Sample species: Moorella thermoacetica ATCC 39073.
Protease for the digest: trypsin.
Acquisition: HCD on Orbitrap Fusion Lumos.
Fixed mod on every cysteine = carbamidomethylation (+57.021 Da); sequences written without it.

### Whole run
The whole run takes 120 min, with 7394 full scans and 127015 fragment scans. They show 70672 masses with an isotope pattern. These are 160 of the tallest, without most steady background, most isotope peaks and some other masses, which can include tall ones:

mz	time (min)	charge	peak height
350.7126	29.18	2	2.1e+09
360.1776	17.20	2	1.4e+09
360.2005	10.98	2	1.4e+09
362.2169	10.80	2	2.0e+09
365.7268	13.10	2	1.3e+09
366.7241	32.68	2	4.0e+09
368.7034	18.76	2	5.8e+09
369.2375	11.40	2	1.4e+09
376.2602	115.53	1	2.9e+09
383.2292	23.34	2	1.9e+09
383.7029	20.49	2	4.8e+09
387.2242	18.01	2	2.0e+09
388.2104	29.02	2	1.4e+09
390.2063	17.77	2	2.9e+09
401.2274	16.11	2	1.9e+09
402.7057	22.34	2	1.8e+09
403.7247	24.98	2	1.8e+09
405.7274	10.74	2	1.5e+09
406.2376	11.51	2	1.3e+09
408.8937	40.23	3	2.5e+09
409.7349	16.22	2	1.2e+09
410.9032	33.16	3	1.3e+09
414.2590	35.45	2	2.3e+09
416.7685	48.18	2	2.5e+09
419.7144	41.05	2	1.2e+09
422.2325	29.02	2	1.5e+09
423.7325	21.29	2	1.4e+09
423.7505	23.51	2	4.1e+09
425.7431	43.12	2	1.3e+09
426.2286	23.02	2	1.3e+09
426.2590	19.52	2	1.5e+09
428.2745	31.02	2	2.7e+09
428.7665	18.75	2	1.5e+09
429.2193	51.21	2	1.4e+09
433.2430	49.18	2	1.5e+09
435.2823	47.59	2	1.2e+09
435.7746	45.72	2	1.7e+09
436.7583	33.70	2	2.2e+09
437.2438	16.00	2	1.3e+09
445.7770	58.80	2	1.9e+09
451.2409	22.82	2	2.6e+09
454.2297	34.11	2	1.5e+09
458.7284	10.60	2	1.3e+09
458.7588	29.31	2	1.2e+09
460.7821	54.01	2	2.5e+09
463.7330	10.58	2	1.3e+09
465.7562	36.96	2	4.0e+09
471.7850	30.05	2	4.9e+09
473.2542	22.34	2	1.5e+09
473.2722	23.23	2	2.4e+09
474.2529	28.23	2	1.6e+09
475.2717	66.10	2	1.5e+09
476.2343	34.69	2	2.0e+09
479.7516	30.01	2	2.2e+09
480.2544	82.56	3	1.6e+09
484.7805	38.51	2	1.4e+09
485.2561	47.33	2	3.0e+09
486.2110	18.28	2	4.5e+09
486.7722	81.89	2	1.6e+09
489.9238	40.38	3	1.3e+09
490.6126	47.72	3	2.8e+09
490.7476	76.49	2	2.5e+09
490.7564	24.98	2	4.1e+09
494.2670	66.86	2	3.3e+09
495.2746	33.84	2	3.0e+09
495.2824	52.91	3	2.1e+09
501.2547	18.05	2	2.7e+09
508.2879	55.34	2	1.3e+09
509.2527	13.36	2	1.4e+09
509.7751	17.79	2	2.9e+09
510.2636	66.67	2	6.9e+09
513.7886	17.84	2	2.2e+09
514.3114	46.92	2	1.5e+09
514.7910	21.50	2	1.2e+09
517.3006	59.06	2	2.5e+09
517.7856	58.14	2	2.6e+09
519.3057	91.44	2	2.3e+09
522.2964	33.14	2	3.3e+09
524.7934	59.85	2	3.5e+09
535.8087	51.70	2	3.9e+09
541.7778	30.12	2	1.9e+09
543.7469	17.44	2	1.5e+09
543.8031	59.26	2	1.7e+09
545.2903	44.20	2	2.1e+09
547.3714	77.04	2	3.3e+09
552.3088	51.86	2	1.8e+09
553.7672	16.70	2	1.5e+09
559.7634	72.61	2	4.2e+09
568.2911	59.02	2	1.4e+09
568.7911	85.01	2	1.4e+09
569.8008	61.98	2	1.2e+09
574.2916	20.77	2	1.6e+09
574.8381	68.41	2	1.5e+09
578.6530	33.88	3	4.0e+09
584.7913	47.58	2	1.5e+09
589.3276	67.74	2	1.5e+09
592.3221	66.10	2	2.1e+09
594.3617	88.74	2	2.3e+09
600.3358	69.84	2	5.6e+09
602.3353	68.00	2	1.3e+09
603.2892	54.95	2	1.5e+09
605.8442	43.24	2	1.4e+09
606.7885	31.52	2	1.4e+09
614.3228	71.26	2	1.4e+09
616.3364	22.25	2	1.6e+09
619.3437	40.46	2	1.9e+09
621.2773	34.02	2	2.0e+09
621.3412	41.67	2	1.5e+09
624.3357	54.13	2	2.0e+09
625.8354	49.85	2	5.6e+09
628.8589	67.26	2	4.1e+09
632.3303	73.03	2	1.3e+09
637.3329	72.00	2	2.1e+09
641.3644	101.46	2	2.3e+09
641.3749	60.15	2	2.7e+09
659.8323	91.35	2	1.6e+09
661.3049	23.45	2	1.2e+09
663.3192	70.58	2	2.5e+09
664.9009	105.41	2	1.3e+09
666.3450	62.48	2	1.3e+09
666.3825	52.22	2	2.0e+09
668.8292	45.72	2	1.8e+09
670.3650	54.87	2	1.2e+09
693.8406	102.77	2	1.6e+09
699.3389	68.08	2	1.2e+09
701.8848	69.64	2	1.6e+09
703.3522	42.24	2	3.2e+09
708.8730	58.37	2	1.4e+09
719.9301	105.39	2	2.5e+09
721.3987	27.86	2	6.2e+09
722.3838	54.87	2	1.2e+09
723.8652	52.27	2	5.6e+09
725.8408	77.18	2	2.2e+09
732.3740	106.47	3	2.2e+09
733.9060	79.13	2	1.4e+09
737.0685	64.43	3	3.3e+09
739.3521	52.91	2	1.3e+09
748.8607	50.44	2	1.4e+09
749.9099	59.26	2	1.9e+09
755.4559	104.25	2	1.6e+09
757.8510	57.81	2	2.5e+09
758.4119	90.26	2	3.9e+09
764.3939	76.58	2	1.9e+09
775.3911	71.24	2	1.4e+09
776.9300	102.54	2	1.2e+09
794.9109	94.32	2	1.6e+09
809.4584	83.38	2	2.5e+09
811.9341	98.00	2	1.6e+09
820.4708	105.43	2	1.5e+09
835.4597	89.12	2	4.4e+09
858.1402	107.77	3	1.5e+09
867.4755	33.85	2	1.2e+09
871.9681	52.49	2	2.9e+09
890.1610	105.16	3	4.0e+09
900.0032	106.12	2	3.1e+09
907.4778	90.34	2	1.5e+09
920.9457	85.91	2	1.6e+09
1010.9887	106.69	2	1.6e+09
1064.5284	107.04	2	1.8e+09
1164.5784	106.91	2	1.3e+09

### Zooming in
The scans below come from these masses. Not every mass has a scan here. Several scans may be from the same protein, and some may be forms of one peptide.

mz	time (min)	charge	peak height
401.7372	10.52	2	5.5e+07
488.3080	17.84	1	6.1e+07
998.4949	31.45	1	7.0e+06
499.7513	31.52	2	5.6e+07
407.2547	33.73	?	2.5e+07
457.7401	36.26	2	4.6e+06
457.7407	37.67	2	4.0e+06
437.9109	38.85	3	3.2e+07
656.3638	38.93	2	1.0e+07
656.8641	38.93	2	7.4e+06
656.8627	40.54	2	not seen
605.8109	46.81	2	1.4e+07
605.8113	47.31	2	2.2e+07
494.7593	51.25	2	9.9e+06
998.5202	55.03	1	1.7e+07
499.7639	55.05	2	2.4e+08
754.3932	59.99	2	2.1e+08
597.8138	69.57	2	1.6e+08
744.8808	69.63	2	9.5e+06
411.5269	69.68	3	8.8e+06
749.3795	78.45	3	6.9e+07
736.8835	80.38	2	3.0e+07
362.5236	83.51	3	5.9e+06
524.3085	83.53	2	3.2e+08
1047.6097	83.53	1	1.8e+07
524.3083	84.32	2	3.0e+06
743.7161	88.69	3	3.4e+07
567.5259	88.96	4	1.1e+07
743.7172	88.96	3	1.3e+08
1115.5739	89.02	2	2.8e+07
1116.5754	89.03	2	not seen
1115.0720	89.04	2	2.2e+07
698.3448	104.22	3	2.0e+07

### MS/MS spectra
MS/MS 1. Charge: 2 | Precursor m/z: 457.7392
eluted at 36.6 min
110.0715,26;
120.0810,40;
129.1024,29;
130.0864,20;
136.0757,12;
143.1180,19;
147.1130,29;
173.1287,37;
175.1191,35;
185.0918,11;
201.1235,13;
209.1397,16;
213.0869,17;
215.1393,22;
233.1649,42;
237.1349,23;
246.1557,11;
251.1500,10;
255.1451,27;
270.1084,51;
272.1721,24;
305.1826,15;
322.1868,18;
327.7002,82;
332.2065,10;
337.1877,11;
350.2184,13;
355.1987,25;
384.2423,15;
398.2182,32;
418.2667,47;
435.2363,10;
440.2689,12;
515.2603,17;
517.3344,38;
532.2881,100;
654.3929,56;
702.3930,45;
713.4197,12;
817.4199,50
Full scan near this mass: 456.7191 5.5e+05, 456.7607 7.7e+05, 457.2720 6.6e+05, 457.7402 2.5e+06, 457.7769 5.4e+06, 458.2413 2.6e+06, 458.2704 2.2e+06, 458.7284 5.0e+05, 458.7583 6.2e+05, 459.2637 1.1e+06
Fragment matches: y1 175.1191; y3 435.2363; y4 532.2881; y6 702.3930; y7 817.4199; b2 213.0869; b3 270.1084; y4-NH3 515.2603; a2 185.0918; imm(Y) 136.0757
ID: PDGLPPYR (0.98)
Source protein: Respiratory nitrate reductase alpha subunit apoprotein (Moth_1908, Q2RH81)

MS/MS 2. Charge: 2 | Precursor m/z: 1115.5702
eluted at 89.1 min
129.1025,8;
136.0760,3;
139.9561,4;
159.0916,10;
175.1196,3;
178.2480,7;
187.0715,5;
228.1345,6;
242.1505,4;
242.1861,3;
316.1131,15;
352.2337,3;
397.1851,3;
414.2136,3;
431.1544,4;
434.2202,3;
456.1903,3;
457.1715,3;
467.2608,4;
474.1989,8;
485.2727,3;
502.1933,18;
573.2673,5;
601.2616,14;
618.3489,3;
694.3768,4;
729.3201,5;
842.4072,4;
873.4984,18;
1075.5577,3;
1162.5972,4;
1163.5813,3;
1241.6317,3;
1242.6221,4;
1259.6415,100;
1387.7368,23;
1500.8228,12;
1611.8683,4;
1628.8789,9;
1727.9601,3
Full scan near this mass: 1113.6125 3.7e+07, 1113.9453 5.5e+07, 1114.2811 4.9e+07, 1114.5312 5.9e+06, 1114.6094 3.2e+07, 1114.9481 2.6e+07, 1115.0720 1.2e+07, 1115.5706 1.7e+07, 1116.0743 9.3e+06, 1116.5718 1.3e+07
Fragment matches: y1 175.1196; y4 434.2202; y9 873.4984; y11 1075.5577; y12 1162.5972; y13 1259.6415; y14 1387.7368; y14²⁺ 694.3768; y15 1500.8228; y16 1628.8789; y17 1727.9601; b2 187.0715; b3 316.1131; b4 502.1933; b5 601.2616; b6 729.3201; b7 842.4072; y13-NH3 1242.6221; y16-NH3 1611.8683; a4 474.1989; a5 573.2673; int. VQ 228.1345; int. QL 242.1505; int. LK 242.1861; int. WVQ 414.2136; int. DEW 431.1544; imm(W) 159.0916
ID: ADEWVQLKPSSDAALALGMAR with an M+1 precursor (0.99)
Source protein: Respiratory nitrate reductase alpha subunit apoprotein (Moth_1908, Q2RH81)

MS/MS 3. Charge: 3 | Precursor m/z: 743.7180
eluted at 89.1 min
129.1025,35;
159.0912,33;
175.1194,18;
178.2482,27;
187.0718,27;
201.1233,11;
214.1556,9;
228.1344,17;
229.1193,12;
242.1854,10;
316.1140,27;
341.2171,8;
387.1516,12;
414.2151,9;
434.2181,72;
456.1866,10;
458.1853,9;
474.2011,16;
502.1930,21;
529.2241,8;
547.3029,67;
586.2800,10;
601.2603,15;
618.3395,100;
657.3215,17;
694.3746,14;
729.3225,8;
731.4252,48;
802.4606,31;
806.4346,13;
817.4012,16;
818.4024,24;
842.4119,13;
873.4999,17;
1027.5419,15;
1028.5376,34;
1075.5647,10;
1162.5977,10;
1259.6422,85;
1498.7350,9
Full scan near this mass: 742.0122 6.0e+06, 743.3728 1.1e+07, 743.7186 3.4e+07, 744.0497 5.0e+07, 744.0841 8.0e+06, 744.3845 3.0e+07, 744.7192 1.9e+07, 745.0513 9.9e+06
Fragment matches: y1 175.1194; y4 434.2181; y5 547.3029; y6 618.3395; y7 731.4252; y8 802.4606; y9 873.4999; y11 1075.5647; y12 1162.5977; y13 1259.6422; y14²⁺ 694.3746; b2 187.0718; b3 316.1140; b4 502.1930; b5 601.2603; b6 729.3225; b7 842.4119; b14 1498.7350; y16-NH3²⁺ 806.4346; a4 474.2011; int. VQ 228.1344; int. LK 242.1854; int. VQL 341.2171; int. PSSD 387.1516; int. WVQ 414.2151; int. PSSDAA 529.2241; imm(W) 159.0912
ID: ADEWVQLKPSSDAALALGMAR (0.99)
Source protein: Respiratory nitrate reductase alpha subunit apoprotein (Moth_1908, Q2RH81)

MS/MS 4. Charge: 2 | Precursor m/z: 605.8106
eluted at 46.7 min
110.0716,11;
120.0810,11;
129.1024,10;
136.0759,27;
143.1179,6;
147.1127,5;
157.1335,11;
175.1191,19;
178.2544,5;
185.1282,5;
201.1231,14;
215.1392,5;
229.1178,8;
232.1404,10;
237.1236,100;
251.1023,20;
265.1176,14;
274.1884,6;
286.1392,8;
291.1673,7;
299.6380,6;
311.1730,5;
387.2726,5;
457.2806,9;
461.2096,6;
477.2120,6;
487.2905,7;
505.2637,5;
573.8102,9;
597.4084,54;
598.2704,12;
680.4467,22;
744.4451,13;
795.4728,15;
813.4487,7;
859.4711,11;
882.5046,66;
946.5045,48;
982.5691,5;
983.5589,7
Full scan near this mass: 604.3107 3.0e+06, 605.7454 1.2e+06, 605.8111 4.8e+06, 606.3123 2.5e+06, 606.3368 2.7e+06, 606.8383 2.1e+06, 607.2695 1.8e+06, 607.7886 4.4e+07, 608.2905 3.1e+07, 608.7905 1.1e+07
Fragment matches: y1 175.1191; y2 274.1884; y3 387.2726; y5 597.4084; y6 744.4451; y7 859.4711; y8 946.5045; b2 265.1176; y6-CH4SO 680.4467; y7-CH4SO 795.4728; y8-CH4SO 882.5046; a2 237.1236; prec-CH4SO²⁺ 573.8102; int. YS 251.1023; imm(Y) 136.0759
ID: TYSDM[Oxidation]PLLVR (0.99)
Source protein: Respiratory nitrate reductase alpha subunit apoprotein (Moth_1908, Q2RH81)

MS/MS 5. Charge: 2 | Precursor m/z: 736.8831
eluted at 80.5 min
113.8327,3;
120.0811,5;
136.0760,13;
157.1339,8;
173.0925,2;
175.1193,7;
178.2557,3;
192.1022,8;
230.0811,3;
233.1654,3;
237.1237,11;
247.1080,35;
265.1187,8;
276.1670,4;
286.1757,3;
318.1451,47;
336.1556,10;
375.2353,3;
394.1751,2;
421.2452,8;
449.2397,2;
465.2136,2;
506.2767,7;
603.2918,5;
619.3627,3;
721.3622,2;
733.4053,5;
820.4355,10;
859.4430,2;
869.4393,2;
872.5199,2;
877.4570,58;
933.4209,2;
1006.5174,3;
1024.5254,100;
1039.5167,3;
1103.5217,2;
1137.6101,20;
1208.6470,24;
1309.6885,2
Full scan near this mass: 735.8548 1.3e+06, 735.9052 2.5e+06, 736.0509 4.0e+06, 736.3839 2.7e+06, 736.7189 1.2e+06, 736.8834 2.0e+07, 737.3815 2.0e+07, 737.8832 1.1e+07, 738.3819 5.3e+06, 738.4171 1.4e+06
Fragment matches: y1 175.1193; y2 276.1670; y3 375.2353; y4 506.2767; y5 619.3627; y6 733.4053; y7 820.4355; y8 877.4570; y9 1024.5254; y10 1137.6101; y11 1208.6470; y12 1309.6885; b2 265.1187; b3 336.1556; b4 449.2397; y8-H2O 859.4430; y9-H2O 1006.5174; b2-H2O 247.1080; b3-H2O 318.1451; a2 237.1237; a4 421.2452; int. TA 173.0925; int. TAI 286.1757; imm(F) 120.0811; imm(Y) 136.0760
ID: YTAIFGSNIMVTR (0.99)
Source protein: Respiratory nitrate reductase alpha subunit apoprotein (Moth_1908, Q2RH81)

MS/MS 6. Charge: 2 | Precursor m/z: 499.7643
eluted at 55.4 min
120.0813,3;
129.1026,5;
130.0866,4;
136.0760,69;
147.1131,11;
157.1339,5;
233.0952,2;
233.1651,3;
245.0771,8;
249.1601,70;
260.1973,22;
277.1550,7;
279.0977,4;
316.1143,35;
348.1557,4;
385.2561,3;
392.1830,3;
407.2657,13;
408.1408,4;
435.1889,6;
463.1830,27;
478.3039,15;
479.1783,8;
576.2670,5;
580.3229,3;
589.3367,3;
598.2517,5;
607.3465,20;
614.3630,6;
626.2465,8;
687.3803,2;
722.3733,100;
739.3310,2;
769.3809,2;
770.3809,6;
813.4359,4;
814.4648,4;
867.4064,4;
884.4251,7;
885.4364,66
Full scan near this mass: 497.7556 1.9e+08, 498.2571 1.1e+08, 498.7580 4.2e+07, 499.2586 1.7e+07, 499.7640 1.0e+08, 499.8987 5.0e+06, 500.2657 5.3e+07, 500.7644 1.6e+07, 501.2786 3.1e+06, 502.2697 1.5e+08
Fragment matches: y1 147.1131; y2 260.1973; y3 407.2657; y4 478.3039; y5 607.3465; y6 722.3733; y7 885.4364; b2 277.1550; b3 392.1830; b6 739.3310; y1-H2O 129.1026; y1-NH3 130.0866; y5-H2O 589.3367; a2 249.1601; int. DE 245.0771; int. YD 279.0977; int. DEA 316.1143; int. EAF 348.1557; int. YDE 408.1408; int. DEAF 463.1830; int. YDEA 479.1783; imm(F) 120.0813; imm(Y) 136.0760
ID: LYDEAFIK (0.99)
Source protein: Respiratory nitrate reductase alpha subunit apoprotein (Moth_1908, Q2RH81)

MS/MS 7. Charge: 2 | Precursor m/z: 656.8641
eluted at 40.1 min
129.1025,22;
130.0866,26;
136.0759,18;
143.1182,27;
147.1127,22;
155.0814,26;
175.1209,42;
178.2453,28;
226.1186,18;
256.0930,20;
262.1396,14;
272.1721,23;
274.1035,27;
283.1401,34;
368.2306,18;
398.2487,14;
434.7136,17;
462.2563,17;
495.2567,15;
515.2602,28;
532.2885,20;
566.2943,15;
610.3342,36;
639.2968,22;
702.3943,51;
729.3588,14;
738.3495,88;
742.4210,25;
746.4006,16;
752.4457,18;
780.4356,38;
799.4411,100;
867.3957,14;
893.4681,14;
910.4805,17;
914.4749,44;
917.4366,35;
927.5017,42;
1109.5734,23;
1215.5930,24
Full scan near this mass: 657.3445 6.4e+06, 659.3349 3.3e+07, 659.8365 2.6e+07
Fragment matches: y1 175.1209; y4 532.2885; y6 702.3943; y8 914.4749; b4 398.2487; b6 610.3342; b8 780.4356; y4-NH3 515.2602; a2 143.1182; a8 752.4457; imm(Y) 136.0759
ID: GLARPDGLPPYR with an M+1 precursor (0.80)
Source protein: Respiratory nitrate reductase alpha subunit apoprotein (Moth_1908, Q2RH81), if the peptide is right

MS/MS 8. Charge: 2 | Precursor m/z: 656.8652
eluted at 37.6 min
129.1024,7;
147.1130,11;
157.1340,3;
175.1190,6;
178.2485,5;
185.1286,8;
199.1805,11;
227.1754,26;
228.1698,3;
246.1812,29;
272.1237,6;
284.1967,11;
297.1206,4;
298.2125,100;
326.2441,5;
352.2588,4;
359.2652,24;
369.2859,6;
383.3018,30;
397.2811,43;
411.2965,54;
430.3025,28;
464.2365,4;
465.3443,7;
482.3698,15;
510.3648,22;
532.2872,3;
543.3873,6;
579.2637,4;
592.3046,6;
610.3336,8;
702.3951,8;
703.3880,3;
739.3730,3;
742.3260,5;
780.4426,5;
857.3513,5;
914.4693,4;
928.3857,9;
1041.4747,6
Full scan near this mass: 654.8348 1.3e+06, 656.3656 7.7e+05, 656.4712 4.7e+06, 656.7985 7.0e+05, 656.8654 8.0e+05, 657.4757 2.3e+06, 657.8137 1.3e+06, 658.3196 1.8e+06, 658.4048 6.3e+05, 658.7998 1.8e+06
Fragment matches: y1 175.1190; y4 532.2872; y6 702.3951; y8 914.4693; b6 610.3336; b8 780.4426
ID: GLARPDGLPPYR with an M+1 precursor (0.70)
Source protein: Respiratory nitrate reductase alpha subunit apoprotein (Moth_1908, Q2RH81), if the peptide is right

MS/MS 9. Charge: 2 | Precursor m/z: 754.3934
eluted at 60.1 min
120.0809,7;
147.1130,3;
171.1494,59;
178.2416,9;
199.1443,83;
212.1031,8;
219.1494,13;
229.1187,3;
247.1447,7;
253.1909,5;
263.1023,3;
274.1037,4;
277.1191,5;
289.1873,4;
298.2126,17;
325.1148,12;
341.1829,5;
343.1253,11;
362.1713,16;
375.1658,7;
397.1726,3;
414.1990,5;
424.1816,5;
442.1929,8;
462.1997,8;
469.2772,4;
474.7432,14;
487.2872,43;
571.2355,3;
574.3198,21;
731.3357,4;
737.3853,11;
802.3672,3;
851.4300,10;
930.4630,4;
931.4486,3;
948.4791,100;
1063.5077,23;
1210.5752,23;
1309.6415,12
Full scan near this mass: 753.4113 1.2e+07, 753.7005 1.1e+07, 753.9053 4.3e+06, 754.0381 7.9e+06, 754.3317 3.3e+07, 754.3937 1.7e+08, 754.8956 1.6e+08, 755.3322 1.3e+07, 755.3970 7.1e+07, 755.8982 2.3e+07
Fragment matches: y1 147.1130; y3 289.1873; y5 487.2872; y6 574.3198; y7 737.3853; y8 851.4300; y9 948.4791; y9²⁺ 474.7432; y10 1063.5077; y11 1210.5752; y12 1309.6415; b2 199.1443; b3 298.2126; y5-H2O 469.2772; y9-H2O 930.4630; y9-NH3 931.4486; a2 171.1494; int. PN 212.1031; int. VF-CO 219.1494; int. VF 247.1447; int. FD 263.1023; int. PTAA 341.1829; int. VFD 362.1713; int. PNY 375.1658; int. PNYS 462.1997; imm(F) 120.0809
ID: VVVFDPNYSPTAAK (0.99)
Source protein: Respiratory nitrate reductase alpha subunit apoprotein (Moth_1908, Q2RH81)

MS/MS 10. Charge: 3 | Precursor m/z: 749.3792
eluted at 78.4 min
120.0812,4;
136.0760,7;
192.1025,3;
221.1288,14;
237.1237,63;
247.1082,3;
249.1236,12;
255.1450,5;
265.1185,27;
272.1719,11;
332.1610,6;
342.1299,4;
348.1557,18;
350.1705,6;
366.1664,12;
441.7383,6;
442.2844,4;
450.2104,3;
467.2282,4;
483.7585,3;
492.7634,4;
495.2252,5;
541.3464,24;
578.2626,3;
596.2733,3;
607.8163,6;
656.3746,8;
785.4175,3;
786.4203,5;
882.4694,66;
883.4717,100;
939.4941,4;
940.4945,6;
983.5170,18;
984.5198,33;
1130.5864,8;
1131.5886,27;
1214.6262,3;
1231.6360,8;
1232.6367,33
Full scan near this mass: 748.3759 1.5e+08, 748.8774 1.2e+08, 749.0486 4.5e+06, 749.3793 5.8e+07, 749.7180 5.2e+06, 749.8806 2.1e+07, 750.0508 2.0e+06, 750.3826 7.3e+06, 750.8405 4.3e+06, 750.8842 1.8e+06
Fragment matches: y4 450.2104
ID: ADEWVQLKPSSDAALALGM[Oxidation]AR with an M+1 precursor (0.35); ADEWVQ[Deamidated]LKPSSDAALALGM[Oxidation]AR (0.05); PGRVTGAAGPTTSGRMDPYTPR with an M+1 precursor (0.05)
Source protein: Respiratory nitrate reductase alpha subunit apoprotein (Moth_1908, Q2RH81), if the peptide is right

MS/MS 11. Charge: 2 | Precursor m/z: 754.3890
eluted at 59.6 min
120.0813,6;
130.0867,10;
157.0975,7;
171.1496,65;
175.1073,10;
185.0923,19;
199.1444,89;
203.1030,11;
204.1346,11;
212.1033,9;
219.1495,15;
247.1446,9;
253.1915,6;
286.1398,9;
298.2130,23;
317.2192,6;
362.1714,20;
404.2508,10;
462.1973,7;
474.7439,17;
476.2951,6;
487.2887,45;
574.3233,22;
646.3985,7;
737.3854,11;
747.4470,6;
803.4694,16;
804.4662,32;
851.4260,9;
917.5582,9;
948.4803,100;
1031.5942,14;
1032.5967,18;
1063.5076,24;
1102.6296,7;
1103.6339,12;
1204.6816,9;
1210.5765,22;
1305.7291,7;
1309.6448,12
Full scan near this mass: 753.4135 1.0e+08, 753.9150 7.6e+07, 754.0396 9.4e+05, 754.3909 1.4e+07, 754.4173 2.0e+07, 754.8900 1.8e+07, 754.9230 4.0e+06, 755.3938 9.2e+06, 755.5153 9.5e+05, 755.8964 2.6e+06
The same precursor as scan 9 and at about the same time. Recurring here: scan 9's y6, y7, y8, y9, y9²⁺, y10, y11 and y12.
Fragment matches: y5 487.2887; y6 574.3233; y7 737.3854; y8 851.4260; y9 948.4803; y9²⁺ 474.7439; y10 1063.5076; y11 1210.5765; y12 1309.6448; b2 199.1444; b3 298.2130; y1-NH3 130.0867; a2 171.1496; int. SP-CO 157.0975; int. SP 185.0923; int. PN 212.1033; int. VF-CO 219.1495; int. VF 247.1446; int. SPT 286.1398; int. VFD 362.1714; int. PNYS 462.1973; imm(F) 120.0813
ID: VVVFDPNYSPTAAK (0.90)
Source protein: Respiratory nitrate reductase alpha subunit apoprotein (Moth_1908, Q2RH81)

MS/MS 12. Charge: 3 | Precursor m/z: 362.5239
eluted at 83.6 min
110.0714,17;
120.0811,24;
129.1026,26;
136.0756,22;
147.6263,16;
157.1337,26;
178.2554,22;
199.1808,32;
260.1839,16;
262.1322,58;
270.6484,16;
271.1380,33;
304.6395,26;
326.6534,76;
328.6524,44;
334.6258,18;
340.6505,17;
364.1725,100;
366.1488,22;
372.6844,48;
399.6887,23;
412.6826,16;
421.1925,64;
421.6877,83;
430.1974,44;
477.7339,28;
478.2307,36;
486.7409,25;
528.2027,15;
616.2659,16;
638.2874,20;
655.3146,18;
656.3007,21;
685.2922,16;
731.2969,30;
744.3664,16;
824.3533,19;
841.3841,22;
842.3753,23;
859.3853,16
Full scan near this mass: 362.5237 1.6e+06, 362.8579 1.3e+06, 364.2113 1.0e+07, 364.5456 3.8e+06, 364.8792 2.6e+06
Fragment matches: none
ID: none found

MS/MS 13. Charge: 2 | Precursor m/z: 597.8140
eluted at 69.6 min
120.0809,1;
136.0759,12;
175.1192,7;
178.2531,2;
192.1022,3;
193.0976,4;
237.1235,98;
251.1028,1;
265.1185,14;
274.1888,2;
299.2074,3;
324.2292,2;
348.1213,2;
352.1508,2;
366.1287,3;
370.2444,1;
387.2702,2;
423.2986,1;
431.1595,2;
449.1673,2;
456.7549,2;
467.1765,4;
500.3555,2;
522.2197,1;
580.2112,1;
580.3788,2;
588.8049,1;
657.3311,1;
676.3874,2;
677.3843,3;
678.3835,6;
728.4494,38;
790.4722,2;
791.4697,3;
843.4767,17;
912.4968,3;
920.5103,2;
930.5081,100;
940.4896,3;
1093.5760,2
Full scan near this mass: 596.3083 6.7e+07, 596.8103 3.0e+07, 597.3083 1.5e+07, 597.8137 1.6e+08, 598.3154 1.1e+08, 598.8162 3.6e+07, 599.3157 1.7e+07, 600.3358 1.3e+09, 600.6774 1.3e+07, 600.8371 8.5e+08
Relative to scan 4, the neutral mass is about 15.99 Da lighter. Shared peaks include that scan's b2, y1, y2 and y3. Moved by the same mass: that scan's y6 to 728.4494, y7 to 843.4767, y8 to 930.5081.
Fragment matches: y1 175.1192; y2 274.1888; y3 387.2702; y4 500.3555; y5²⁺ 299.2074; y6 728.4494; y7 843.4767; y8 930.5081; y9 1093.5760; b2 265.1185; b3 352.1508; b4 467.1765; y3-NH3 370.2444; y5-NH3 580.3788; y8-H2O 912.4968; y8-H2O²⁺ 456.7549; b4-H2O 449.1673; b5-H2O 580.2112; a2 237.1235; prec-H2O²⁺ 588.8049; int. YS 251.1028; int. PLL 324.2292; int. YSD-H2O 348.1213; int. YSD 366.1287; int. PLLV 423.2986; int. SDMP 431.1595; imm(Y) 136.0759
ID: TYSDMPLLVR (0.99)
Source protein: Respiratory nitrate reductase alpha subunit apoprotein (Moth_1908, Q2RH81)

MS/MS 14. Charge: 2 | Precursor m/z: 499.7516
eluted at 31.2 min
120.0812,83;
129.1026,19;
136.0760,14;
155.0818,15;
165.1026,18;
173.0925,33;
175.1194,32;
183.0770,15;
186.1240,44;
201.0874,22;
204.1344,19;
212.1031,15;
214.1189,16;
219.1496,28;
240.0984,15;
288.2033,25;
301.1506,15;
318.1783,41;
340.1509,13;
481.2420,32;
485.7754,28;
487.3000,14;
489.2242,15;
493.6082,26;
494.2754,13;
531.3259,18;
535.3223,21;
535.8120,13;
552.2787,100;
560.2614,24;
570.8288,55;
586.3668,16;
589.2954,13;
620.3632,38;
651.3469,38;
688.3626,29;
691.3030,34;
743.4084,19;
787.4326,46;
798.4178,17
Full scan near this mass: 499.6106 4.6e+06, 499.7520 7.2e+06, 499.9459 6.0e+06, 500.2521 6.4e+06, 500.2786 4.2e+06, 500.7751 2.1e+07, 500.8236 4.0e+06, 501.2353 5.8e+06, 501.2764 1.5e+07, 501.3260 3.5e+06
Fragment matches: y2 204.1344; y3 318.1783; y4 481.2420; y5 552.2787; y6 651.3469; y7 798.4178; b2 201.0874; y1-H2O 129.1026; y2-H2O 186.1240; y3-NH3 301.1506; b2-H2O 183.0770; a2 173.0925; imm(F) 120.0812; imm(Y) 136.0760
ID: EAFVAYNGK (0.99)
Source protein: Respiratory nitrate reductase alpha subunit apoprotein (Moth_1908, Q2RH81)

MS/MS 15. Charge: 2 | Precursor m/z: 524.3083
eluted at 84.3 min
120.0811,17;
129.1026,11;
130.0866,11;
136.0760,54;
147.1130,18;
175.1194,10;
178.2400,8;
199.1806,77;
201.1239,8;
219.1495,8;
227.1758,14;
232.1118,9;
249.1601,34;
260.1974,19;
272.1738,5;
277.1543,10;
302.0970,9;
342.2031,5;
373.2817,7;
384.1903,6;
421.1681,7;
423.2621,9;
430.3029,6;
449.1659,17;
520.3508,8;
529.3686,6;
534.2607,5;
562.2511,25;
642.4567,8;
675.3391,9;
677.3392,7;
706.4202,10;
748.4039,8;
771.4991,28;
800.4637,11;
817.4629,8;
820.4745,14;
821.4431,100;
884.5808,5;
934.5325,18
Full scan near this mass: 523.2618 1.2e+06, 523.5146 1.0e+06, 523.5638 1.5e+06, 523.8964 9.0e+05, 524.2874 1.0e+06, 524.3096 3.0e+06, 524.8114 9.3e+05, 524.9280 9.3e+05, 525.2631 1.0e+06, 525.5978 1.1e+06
Fragment matches: y1 147.1130; y2 260.1974; y3 373.2817; y4 520.3508; y6 706.4202; y7 821.4431; y8 934.5325; b2 227.1758; b3 342.2031; b6 675.3391; y1-H2O 129.1026; y1-NH3 130.0866; a2 199.1806; int. DAD 302.0970; int. DADF 449.1659; imm(F) 120.0811
ID: LIDADFLIK (0.99)
Source protein: Respiratory nitrate reductase alpha subunit apoprotein (Moth_1908, Q2RH81)

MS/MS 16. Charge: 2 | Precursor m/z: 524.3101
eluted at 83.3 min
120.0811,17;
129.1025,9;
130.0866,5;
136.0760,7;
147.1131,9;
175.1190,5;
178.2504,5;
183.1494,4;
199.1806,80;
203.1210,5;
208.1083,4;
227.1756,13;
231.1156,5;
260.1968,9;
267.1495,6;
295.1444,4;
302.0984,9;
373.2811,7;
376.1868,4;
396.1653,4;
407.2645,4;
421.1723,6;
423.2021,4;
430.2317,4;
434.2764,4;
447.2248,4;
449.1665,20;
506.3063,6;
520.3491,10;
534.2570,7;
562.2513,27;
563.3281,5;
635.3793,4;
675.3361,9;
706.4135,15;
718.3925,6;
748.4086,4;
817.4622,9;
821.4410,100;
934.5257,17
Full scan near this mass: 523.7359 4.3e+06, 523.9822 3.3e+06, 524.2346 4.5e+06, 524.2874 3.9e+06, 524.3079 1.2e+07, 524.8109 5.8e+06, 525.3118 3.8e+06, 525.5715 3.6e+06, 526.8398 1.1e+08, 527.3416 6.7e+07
The same precursor as scan 15. Recurring here: that scan's b6, y1, y2, y3, y4, y6, y7 and y8.
Fragment matches: y1 147.1131; y2 260.1968; y3 373.2811; y4 520.3491; y5 635.3793; y6 706.4135; y7 821.4410; y8 934.5257; b2 227.1756; b6 675.3361; y1-H2O 129.1025; y1-NH3 130.0866; a2 199.1806; int. DAD 302.0984; int. DFL 376.1868; int. ADFL 447.2248; int. DADF 449.1665; imm(F) 120.0811
ID: LIDADFLIK (0.99)
Source protein: Respiratory nitrate reductase alpha subunit apoprotein (Moth_1908, Q2RH81)

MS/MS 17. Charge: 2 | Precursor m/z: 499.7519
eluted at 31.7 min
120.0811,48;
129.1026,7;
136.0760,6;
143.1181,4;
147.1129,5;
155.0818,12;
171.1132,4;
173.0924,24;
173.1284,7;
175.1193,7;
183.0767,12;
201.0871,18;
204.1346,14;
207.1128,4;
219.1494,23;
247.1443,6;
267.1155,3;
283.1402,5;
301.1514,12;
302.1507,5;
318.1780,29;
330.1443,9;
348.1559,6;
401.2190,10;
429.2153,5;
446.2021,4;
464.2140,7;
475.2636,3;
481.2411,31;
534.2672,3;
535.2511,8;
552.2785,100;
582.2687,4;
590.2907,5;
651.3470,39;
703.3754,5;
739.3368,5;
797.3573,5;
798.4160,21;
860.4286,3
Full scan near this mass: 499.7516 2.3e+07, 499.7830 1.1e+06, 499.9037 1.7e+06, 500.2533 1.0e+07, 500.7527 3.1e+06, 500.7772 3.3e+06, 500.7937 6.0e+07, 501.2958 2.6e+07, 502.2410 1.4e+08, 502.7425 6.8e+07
Same precursor as scan 14 and at about the same time. The peaks in common include scan 14's b2, y2, y3, y4, y5, y6 and y7.
Fragment matches: y1 147.1129; y2 204.1346; y3 318.1780; y4 481.2411; y5 552.2785; y6 651.3470; y7 798.4160; b2 201.0871; b3 348.1559; y1-H2O 129.1026; y3-NH3 301.1514; y4-NH3 464.2140; y5-NH3 535.2511; b2-H2O 183.0767; b3-H2O 330.1443; b4-H2O 429.2153; a2 173.0924; int. VA-CO 143.1181; int. VA 171.1132; int. FV-CO 219.1494; int. FV 247.1443; imm(F) 120.0811; imm(Y) 136.0760
ID: EAFVAYNGK (0.99)
Source protein: Respiratory nitrate reductase alpha subunit apoprotein (Moth_1908, Q2RH81)

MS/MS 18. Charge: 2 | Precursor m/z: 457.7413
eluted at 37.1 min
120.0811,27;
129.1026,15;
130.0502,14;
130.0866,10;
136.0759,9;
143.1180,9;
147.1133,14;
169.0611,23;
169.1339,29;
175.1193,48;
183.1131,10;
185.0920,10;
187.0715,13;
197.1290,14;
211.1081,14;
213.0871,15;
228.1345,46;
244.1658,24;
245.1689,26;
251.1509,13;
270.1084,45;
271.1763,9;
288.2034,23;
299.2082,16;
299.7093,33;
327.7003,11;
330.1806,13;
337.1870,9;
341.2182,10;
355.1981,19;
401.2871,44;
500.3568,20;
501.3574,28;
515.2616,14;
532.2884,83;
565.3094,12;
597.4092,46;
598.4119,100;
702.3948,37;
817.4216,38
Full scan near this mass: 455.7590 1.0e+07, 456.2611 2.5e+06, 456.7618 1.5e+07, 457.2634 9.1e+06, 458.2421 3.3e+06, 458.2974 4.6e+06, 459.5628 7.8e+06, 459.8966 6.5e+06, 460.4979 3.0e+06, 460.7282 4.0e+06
The same precursor as scan 1. Shared peaks include scan 1's b2, b3, y1, y4, y6 and y7.
Fragment matches: y1 175.1193; y4 532.2884; y6 702.3948; y7 817.4216; b2 213.0871; b3 270.1084; y4-NH3 515.2616; a2 185.0920; imm(Y) 136.0759
ID: PDGLPPYR (0.99)
Source protein: Respiratory nitrate reductase alpha subunit apoprotein (Moth_1908, Q2RH81)

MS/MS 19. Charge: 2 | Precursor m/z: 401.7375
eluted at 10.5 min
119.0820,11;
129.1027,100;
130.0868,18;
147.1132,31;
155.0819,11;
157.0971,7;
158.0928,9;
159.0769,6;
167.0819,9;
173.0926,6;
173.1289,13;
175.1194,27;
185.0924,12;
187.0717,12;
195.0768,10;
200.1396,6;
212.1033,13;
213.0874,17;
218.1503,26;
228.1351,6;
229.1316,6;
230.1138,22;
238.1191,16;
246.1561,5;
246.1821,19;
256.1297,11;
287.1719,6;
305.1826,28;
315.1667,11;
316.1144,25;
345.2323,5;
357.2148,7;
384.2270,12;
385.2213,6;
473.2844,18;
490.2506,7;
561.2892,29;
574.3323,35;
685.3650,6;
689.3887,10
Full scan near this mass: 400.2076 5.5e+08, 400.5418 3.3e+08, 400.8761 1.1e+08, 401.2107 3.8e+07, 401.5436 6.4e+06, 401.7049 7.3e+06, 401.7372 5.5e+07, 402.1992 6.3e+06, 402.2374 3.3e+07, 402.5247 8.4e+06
Fragment matches: y1 147.1132; y2 246.1821; y4 490.2506; y5 561.2892; y6 689.3887; y1-H2O 129.1027; y1-NH3 130.0868; y3-H2O 357.2148
ID: LKADEVK (0.99)
Source protein: Respiratory nitrate reductase alpha subunit apoprotein (Moth_1908, Q2RH81)

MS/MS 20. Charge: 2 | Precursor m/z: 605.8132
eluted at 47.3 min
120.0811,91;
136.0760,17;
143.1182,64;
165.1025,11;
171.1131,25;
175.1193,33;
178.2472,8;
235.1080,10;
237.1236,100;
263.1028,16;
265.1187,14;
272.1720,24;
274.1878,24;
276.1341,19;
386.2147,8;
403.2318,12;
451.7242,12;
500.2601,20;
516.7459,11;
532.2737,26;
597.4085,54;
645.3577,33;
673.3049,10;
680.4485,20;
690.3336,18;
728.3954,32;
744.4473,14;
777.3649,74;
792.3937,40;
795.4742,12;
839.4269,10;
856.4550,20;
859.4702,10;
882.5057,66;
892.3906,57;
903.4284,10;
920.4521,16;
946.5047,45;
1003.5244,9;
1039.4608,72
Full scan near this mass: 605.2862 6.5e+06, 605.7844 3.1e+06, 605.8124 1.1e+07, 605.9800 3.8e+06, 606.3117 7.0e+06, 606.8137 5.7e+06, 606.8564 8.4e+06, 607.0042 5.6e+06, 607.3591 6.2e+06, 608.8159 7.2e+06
The same precursor as scan 4. The peaks in common include scan 4's b2, y1, y2, y5, y6, y7 and y8.
Fragment matches: y1 175.1193; y2 274.1878; y5 597.4085; y6 744.4473; y7 859.4702; y8 946.5047; b2 265.1187; y6-CH4SO 680.4485; y7-CH4SO 795.4742; y8-CH4SO 882.5057; a2 237.1236; imm(Y) 136.0760
ID: TYSDM[Oxidation]PLLVR (0.99)
Source protein: Respiratory nitrate reductase alpha subunit apoprotein (Moth_1908, Q2RH81)
Further peaks fit a co-eluting peptide: AAFQM[Oxidation]IEEVR, charge 2, m/z 605.30; its peaks: y3 403.2318; y4 532.2737; y5 645.3577; y6 792.3937; y7 920.4521

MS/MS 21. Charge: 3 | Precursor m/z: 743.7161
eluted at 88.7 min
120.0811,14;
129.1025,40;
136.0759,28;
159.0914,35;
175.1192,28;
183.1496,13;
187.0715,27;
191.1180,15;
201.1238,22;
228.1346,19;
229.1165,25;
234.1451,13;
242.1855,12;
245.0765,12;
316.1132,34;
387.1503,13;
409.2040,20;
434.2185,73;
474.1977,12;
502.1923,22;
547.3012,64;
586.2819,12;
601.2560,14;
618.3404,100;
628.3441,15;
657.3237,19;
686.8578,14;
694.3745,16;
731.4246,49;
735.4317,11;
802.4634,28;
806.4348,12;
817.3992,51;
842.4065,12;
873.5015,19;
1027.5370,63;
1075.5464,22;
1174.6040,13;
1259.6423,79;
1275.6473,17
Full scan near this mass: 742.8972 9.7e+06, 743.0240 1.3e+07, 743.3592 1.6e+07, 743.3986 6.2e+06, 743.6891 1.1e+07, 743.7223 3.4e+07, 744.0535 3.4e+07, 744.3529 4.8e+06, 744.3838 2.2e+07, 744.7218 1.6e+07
The same precursor as scan 3 and at about the same time. Recurring here: scan 3's y5, y6, y7, y8, y9, y11, y13 and y14²⁺.
Fragment matches: y1 175.1192; y4 434.2185; y5 547.3012; y6 618.3404; y7 731.4246; y8 802.4634; y9 873.5015; y11 1075.5464; y13 1259.6423; y14²⁺ 694.3745; b2 187.0715; b3 316.1132; b4 502.1923; b5 601.2560; b7 842.4065; y16-NH3²⁺ 806.4348; a4 474.1977; int. VQ 228.1346; int. LK 242.1855; int. DE 245.0765; int. PSSD 387.1503; imm(W) 159.0914
ID: ADEWVQLKPSSDAALALGMAR (0.99)
Source protein: Respiratory nitrate reductase alpha subunit apoprotein (Moth_1908, Q2RH81)

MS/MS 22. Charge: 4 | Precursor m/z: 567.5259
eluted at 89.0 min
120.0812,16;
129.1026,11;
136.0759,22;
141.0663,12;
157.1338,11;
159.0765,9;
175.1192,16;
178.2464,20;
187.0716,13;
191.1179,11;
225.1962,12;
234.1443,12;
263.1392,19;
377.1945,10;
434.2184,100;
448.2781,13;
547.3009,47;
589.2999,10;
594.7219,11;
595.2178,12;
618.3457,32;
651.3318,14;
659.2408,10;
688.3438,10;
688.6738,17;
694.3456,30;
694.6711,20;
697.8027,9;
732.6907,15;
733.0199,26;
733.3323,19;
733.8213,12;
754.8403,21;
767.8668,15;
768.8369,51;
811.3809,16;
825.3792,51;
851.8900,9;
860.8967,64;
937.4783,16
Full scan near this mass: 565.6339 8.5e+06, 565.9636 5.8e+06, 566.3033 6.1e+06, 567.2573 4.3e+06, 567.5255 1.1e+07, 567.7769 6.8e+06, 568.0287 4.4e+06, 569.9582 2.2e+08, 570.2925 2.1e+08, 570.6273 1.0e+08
Against scan 3, this peptide measures about 37.94 Da heavier. Shared peaks include scan 3's b2, y1, y4, y5 and y6.
Fragment matches: y1 175.1192; y3 377.1945; y4 434.2184; y5 547.3009; y6 618.3457; y17³⁺ 589.2999; y18³⁺ 651.3318; y19³⁺ 694.3456; y20³⁺ 732.6907; b2 187.0716; b12²⁺ 697.8027; b14²⁺ 768.8369; b15²⁺ 825.3792; b16²⁺ 860.8967; b16-H2O²⁺ 851.8900; a2 159.0765; y20³⁺ M+1 733.0199
ID: ADEWVQLKPSSDAALALGMAR, carrying a calcium ion in place of two protons (+37.947 Da) at an undetermined site (0.90)
Source protein: Respiratory nitrate reductase alpha subunit apoprotein (Moth_1908, Q2RH81)

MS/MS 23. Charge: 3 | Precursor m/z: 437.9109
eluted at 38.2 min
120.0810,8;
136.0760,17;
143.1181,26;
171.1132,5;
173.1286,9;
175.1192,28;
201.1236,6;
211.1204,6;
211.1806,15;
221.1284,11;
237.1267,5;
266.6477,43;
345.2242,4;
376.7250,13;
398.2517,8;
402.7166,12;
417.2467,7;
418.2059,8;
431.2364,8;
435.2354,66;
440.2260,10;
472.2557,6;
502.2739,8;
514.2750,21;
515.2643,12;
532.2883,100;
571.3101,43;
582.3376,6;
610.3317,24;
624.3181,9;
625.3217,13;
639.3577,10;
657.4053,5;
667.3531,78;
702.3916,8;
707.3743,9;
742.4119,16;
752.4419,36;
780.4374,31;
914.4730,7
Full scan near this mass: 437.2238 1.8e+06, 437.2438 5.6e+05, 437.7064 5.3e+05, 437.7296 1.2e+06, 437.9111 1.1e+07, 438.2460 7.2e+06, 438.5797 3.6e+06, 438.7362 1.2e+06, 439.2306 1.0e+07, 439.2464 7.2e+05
Compared with scan 18, the neutral mass is about 397.24 Da heavier. The peaks in common include that scan's y1, y4 and y6. Moved by the same mass: scan 18's b2 to 610.3317 (b6 here), b3 to 667.3531 (b7 here).
Fragment matches: y1 175.1192; y3 435.2354; y4 532.2883; y4²⁺ 266.6477; y6 702.3916; y8 914.4730; y10²⁺ 571.3101; b2 171.1132; b4 398.2517; b6 610.3317; b7 667.3531; b8 780.4374; y3-NH3 418.2059; y4-H2O 514.2750; y4-NH3 515.2643; a2 143.1181; a6 582.3376; a7 639.3577; a8 752.4419; int. ARPD 440.2260; imm(Y) 136.0760
ID: GLARPDGLPPYR (0.99)
Source protein: Respiratory nitrate reductase alpha subunit apoprotein (Moth_1908, Q2RH81)

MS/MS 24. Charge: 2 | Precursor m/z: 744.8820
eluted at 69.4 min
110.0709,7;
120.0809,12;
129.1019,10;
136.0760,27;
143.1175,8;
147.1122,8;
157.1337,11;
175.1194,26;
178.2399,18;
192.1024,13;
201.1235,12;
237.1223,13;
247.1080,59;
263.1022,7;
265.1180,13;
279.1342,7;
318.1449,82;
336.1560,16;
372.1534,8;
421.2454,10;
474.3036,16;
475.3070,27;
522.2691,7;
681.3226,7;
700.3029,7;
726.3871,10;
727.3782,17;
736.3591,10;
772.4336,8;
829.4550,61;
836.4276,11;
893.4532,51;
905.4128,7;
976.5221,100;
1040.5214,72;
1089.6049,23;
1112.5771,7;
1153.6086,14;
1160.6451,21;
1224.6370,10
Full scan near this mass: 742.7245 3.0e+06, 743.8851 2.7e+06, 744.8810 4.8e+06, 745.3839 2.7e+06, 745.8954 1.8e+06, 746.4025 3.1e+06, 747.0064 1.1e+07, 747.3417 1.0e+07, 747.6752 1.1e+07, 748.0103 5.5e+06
Compared with scan 5, this peptide measures about 16.00 Da heavier. Recurring here: that scan's b2, b3 and y1. Shifted by that mass: that scan's y4 to 522.2691, y7 to 836.4276, y8 to 893.4532, y9 to 1040.5214, y10 to 1153.6086.
Fragment matches: y1 175.1194; y4 522.2691; y7 836.4276; y8 893.4532; y9 1040.5214; y10 1153.6086; y11 1224.6370; b2 265.1180; b3 336.1560; y7-CH4SO 772.4336; y8-CH4SO 829.4550; y9-CH4SO 976.5221; y10-CH4SO 1089.6049; y11-CH4SO 1160.6451; b2-H2O 247.1080; b3-H2O 318.1449; a2 237.1223; prec-NH3²⁺ 736.3591; int. VT 201.1235; imm(F) 120.0809; imm(Y) 136.0760
ID: YTAIFGSNIM[Oxidation]VTR (0.99)
Source protein: Respiratory nitrate reductase alpha subunit apoprotein (Moth_1908, Q2RH81)

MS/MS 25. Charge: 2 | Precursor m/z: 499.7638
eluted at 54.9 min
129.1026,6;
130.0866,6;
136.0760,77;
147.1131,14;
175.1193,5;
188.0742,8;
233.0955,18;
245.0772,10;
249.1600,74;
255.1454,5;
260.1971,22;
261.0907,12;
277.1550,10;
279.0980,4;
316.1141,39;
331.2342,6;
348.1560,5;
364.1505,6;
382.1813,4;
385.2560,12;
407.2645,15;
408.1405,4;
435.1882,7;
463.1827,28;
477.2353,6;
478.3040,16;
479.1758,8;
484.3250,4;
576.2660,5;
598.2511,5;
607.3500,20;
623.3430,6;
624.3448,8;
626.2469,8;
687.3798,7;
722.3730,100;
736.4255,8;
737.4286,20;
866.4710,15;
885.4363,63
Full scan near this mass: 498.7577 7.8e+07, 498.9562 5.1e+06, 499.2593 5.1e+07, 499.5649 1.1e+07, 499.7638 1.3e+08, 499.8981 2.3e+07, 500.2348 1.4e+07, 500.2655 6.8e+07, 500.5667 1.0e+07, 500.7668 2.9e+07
Same precursor as scan 6 and at about the same time. The peaks in common include that scan's b2, y1, y2, y3, y4, y5, y6 and y7.
Fragment matches: y1 147.1131; y2 260.1971; y3 407.2645; y4 478.3040; y5 607.3500; y6 722.3730; y7 885.4363; b2 277.1550; y1-H2O 129.1026; y1-NH3 130.0866; a2 249.1600; int. DE 245.0772; int. YD 279.0980; int. DEA 316.1141; int. EAF 348.1560; int. YDE 408.1405; int. DEAF 463.1827; int. YDEA 479.1758; imm(Y) 136.0760
ID: LYDEAFIK (0.99)
Source protein: Respiratory nitrate reductase alpha subunit apoprotein (Moth_1908, Q2RH81)

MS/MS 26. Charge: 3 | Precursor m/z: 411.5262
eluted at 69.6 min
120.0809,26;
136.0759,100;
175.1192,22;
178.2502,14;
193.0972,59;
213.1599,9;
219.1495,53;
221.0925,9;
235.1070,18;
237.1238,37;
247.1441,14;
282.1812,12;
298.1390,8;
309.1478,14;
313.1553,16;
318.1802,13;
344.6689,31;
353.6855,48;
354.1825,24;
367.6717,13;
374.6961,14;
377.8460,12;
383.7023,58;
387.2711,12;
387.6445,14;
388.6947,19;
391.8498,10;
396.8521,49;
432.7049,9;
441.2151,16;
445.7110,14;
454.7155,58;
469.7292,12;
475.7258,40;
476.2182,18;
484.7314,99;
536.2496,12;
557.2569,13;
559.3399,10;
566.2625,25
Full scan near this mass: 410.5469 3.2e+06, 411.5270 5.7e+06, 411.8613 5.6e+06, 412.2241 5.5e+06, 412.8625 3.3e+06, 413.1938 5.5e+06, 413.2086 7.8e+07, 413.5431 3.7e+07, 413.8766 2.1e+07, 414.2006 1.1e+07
Fragment matches: none
ID: not identified

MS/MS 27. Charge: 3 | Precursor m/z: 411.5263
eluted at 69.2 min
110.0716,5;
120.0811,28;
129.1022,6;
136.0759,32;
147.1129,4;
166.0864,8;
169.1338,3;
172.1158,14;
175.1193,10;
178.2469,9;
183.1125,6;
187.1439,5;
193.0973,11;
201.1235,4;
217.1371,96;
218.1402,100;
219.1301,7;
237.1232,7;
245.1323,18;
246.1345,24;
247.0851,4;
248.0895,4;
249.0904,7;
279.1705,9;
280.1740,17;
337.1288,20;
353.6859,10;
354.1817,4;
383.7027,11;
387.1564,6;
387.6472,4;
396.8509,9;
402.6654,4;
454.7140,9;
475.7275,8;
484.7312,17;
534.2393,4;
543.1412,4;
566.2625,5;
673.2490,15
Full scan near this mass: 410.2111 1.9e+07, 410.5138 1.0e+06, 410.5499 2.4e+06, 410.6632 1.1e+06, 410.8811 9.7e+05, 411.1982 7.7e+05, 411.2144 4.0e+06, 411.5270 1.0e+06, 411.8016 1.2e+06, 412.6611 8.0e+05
Fragment matches: y1 175.1193; y8²⁺ 484.7312; y9²⁺ 566.2625; y8-H2O²⁺ 475.7275; a2 237.1232; imm(Y) 136.0759
ID: TYSDMPLLVR + a calcium ion in place of two protons (+37.947 Da) (site open) (0.30)
Source protein: Respiratory nitrate reductase alpha subunit apoprotein (Moth_1908, Q2RH81), if the peptide is right

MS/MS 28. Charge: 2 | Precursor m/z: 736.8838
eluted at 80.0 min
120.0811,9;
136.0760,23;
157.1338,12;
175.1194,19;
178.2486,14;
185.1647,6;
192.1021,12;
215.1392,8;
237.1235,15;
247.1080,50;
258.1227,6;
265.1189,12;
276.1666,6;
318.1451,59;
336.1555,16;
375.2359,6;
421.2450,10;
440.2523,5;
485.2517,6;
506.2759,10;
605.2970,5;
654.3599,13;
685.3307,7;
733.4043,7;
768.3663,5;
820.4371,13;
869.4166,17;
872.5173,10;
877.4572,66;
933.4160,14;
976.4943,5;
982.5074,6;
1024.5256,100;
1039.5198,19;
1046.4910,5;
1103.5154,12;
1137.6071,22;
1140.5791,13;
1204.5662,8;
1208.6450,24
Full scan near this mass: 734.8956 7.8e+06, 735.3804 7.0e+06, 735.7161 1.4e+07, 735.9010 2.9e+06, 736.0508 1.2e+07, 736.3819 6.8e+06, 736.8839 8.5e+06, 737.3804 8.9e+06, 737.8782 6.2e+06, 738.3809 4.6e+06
The same precursor as scan 5 and at about the same time. Recurring here: that scan's y3, y4, y6, y7, y8, y9, y10 and y11.
Fragment matches: y1 175.1194; y2 276.1666; y3 375.2359; y4 506.2759; y6 733.4043; y7 820.4371; y8 877.4572; y9 1024.5256; y10 1137.6071; y11 1208.6450; b2 265.1189; b3 336.1555; b2-H2O 247.1080; b3-H2O 318.1451; a2 237.1235; imm(F) 120.0811; imm(Y) 136.0760
ID: YTAIFGSNIMVTR (0.99)
Source protein: Respiratory nitrate reductase alpha subunit apoprotein (Moth_1908, Q2RH81)

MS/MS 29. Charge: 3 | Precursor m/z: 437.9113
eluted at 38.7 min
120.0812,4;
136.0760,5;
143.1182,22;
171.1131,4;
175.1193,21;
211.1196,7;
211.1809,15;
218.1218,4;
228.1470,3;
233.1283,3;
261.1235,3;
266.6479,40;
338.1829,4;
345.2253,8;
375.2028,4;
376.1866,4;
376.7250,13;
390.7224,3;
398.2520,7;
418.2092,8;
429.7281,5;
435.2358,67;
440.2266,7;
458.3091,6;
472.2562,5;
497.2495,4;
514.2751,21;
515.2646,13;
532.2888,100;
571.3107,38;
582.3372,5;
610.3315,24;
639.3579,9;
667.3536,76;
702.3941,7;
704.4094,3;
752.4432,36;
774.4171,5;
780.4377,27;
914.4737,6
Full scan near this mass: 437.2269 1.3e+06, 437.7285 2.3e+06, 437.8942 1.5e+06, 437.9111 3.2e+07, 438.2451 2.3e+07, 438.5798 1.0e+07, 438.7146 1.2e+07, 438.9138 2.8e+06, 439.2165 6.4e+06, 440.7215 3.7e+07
Same precursor as scan 23 and at about the same time. Shared peaks include that scan's b8, y1, y3, y4, y4²⁺, y6, y8 and y10²⁺.
Fragment matches: y1 175.1193; y2 338.1829; y3 435.2358; y3²⁺ 218.1218; y4 532.2888; y4²⁺ 266.6479; y6 702.3941; y8 914.4737; y10²⁺ 571.3107; b2 171.1131; b4 398.2520; b6 610.3315; b7 667.3536; b8 780.4377; b8²⁺ 390.7224; y3-NH3 418.2092; y4-H2O 514.2751; y4-NH3 515.2646; a2 143.1182; a6 582.3372; a7 639.3579; a8 752.4432; int. AR 228.1470; int. PY-CO 233.1283; int. PY 261.1235; int. ARPD 440.2266; imm(Y) 136.0760
ID: GLARPDGLPPYR (0.99)
Source protein: Respiratory nitrate reductase alpha subunit apoprotein (Moth_1908, Q2RH81)

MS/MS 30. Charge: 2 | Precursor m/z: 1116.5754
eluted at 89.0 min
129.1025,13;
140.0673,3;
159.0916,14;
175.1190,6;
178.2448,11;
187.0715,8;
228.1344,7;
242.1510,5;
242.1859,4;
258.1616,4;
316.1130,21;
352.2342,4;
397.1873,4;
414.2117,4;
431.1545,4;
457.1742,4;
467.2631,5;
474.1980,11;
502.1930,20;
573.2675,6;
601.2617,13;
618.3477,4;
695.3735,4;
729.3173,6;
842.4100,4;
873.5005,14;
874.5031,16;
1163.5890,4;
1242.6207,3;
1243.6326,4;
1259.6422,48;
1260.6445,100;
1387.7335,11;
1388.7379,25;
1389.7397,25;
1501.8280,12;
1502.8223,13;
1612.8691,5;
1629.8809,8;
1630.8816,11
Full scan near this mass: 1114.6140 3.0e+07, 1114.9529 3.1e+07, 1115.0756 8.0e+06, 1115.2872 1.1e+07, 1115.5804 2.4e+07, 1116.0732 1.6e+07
Fragment matches: y1 175.1190; y6 618.3477; y9 873.5005; y13 1259.6422; y14 1387.7335; b2 187.0715; b3 316.1130; b4 502.1930; b5 601.2617; b6 729.3173; b7 842.4100; y13-NH3 1242.6207; a4 474.1980; a5 573.2675; int. ALG 242.1510; int. WVQ 414.2117; int. DEW 431.1545; imm(W) 159.0916; y9 M+1 874.5031; y13-NH3 M+1 1243.6326; y13 M+1 1260.6445; y14 M+1 1388.7379; y14 M+2 1389.7397
ID: ADEWVQLKPSSDAALALGMAR with an M+3 precursor (0.99)
Source protein: Respiratory nitrate reductase alpha subunit apoprotein (Moth_1908, Q2RH81)

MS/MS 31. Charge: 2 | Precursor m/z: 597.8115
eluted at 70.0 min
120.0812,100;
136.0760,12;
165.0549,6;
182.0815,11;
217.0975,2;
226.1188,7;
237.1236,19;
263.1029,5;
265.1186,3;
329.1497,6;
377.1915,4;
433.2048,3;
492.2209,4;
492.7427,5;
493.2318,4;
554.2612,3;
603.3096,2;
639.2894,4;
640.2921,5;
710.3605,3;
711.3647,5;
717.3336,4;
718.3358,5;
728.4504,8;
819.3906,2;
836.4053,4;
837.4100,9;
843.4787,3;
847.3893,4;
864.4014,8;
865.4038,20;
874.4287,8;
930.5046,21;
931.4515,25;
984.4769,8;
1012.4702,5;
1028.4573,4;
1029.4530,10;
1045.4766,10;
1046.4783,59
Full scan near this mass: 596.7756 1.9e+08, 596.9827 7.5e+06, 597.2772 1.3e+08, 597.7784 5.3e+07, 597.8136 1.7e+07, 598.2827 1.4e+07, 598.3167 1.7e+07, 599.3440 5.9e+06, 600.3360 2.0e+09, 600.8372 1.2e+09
The same precursor as scan 13 and at about the same time. Shared peaks include scan 13's b2, y6, y7 and y8.
Fragment matches: y6 728.4504; y7 843.4787; y8 930.5046; b2 265.1186; a2 237.1236; imm(Y) 136.0760
ID: TYSDMPLLVR (0.90)
Source protein: Respiratory nitrate reductase alpha subunit apoprotein (Moth_1908, Q2RH81)

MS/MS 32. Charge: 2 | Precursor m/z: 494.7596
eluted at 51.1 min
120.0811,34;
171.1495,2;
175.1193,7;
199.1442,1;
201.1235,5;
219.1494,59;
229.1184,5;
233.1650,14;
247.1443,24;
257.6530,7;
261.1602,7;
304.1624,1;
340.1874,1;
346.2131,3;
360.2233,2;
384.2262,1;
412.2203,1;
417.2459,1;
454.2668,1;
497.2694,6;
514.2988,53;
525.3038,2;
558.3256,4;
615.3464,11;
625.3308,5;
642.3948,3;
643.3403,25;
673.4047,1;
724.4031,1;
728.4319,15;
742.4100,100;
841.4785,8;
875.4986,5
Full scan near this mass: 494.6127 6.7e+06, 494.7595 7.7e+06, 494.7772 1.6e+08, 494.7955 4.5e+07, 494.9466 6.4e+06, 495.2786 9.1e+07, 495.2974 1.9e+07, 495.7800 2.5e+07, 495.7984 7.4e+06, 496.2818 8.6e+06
Fragment matches: y5 673.4047
ID: ADEWVQLK (0.50)
Source protein: Respiratory nitrate reductase alpha subunit apoprotein (Moth_1908, Q2RH81), if the peptide is right

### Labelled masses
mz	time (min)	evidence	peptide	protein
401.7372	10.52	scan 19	LKADEVK	Respiratory nitrate reductase alpha subunit apoprotein (Q2RH81)
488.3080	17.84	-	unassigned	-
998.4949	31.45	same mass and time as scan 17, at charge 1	EAFVAYNGK	Respiratory nitrate reductase alpha subunit apoprotein (Q2RH81)
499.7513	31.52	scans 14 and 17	EAFVAYNGK	Respiratory nitrate reductase alpha subunit apoprotein (Q2RH81)
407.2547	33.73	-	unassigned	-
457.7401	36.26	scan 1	PDGLPPYR	Respiratory nitrate reductase alpha subunit apoprotein (Q2RH81)
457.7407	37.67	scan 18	PDGLPPYR	Respiratory nitrate reductase alpha subunit apoprotein (Q2RH81)
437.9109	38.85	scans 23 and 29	GLARPDGLPPYR	Respiratory nitrate reductase alpha subunit apoprotein (Q2RH81)
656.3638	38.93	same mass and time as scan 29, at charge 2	GLARPDGLPPYR	Respiratory nitrate reductase alpha subunit apoprotein (Q2RH81)
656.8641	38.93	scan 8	GLARPDGLPPYR with an M+1 precursor (uncertain)	Respiratory nitrate reductase alpha subunit apoprotein (Q2RH81), if the peptide is right
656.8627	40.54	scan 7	GLARPDGLPPYR with an M+1 precursor (uncertain)	Respiratory nitrate reductase alpha subunit apoprotein (Q2RH81), if the peptide is right
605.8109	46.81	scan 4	TYSDM[Oxidation]PLLVR	Respiratory nitrate reductase alpha subunit apoprotein (Q2RH81)
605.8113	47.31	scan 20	TYSDM[Oxidation]PLLVR	Respiratory nitrate reductase alpha subunit apoprotein (Q2RH81)
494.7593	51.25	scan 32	ADEWVQLK (only a guess)	Respiratory nitrate reductase alpha subunit apoprotein (Q2RH81), if the peptide is right
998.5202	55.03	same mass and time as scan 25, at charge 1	LYDEAFIK	Respiratory nitrate reductase alpha subunit apoprotein (Q2RH81)
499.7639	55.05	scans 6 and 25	LYDEAFIK	Respiratory nitrate reductase alpha subunit apoprotein (Q2RH81)
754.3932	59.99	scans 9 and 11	VVVFDPNYSPTAAK	Respiratory nitrate reductase alpha subunit apoprotein (Q2RH81)
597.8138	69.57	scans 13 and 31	TYSDMPLLVR	Respiratory nitrate reductase alpha subunit apoprotein (Q2RH81)
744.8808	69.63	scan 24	YTAIFGSNIM[Oxidation]VTR	Respiratory nitrate reductase alpha subunit apoprotein (Q2RH81)
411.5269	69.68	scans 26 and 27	TYSDMPLLVR plus a calcium ion in place of two protons (+37.947 Da), site not determined (only a guess)	Respiratory nitrate reductase alpha subunit apoprotein (Q2RH81), if the peptide is right
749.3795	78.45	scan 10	ADEWVQLKPSSDAALALGM[Oxidation]AR with an M+1 precursor (only a guess)	Respiratory nitrate reductase alpha subunit apoprotein (Q2RH81), if the peptide is right
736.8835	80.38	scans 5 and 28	YTAIFGSNIMVTR	Respiratory nitrate reductase alpha subunit apoprotein (Q2RH81)
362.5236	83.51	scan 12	unassigned	-
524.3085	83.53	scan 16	LIDADFLIK	Respiratory nitrate reductase alpha subunit apoprotein (Q2RH81)
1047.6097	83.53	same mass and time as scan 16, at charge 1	LIDADFLIK	Respiratory nitrate reductase alpha subunit apoprotein (Q2RH81)
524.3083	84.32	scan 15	LIDADFLIK	Respiratory nitrate reductase alpha subunit apoprotein (Q2RH81)
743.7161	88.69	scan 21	ADEWVQLKPSSDAALALGMAR	Respiratory nitrate reductase alpha subunit apoprotein (Q2RH81)
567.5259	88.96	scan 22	ADEWVQLKPSSDAALALGMAR, carrying a calcium ion in place of two protons (+37.947 Da) at an undetermined site	Respiratory nitrate reductase alpha subunit apoprotein (Q2RH81)
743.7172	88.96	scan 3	ADEWVQLKPSSDAALALGMAR	Respiratory nitrate reductase alpha subunit apoprotein (Q2RH81)
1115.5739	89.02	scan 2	ADEWVQLKPSSDAALALGMAR with an M+1 precursor	Respiratory nitrate reductase alpha subunit apoprotein (Q2RH81)
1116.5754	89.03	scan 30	ADEWVQLKPSSDAALALGMAR with an M+3 precursor	Respiratory nitrate reductase alpha subunit apoprotein (Q2RH81)
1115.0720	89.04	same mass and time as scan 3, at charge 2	ADEWVQLKPSSDAALALGMAR	Respiratory nitrate reductase alpha subunit apoprotein (Q2RH81)
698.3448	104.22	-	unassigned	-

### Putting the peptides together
- Scans 1, 2, 3, 4, 5, 6, 9, 11, 13, 14, 15, 16, 17, 18, 19, 20, 21, 22, 23, 24, 25, 28, 29, 30 and 31: 10 peptides of Respiratory nitrate reductase alpha subunit apoprotein (Moth_1908, Q2RH81). These scans cover residues 237-258, 266-300, 307-324 and 331-358 of its 876 residues. Scans 7, 8, 10, 27 and 32 may belong here too.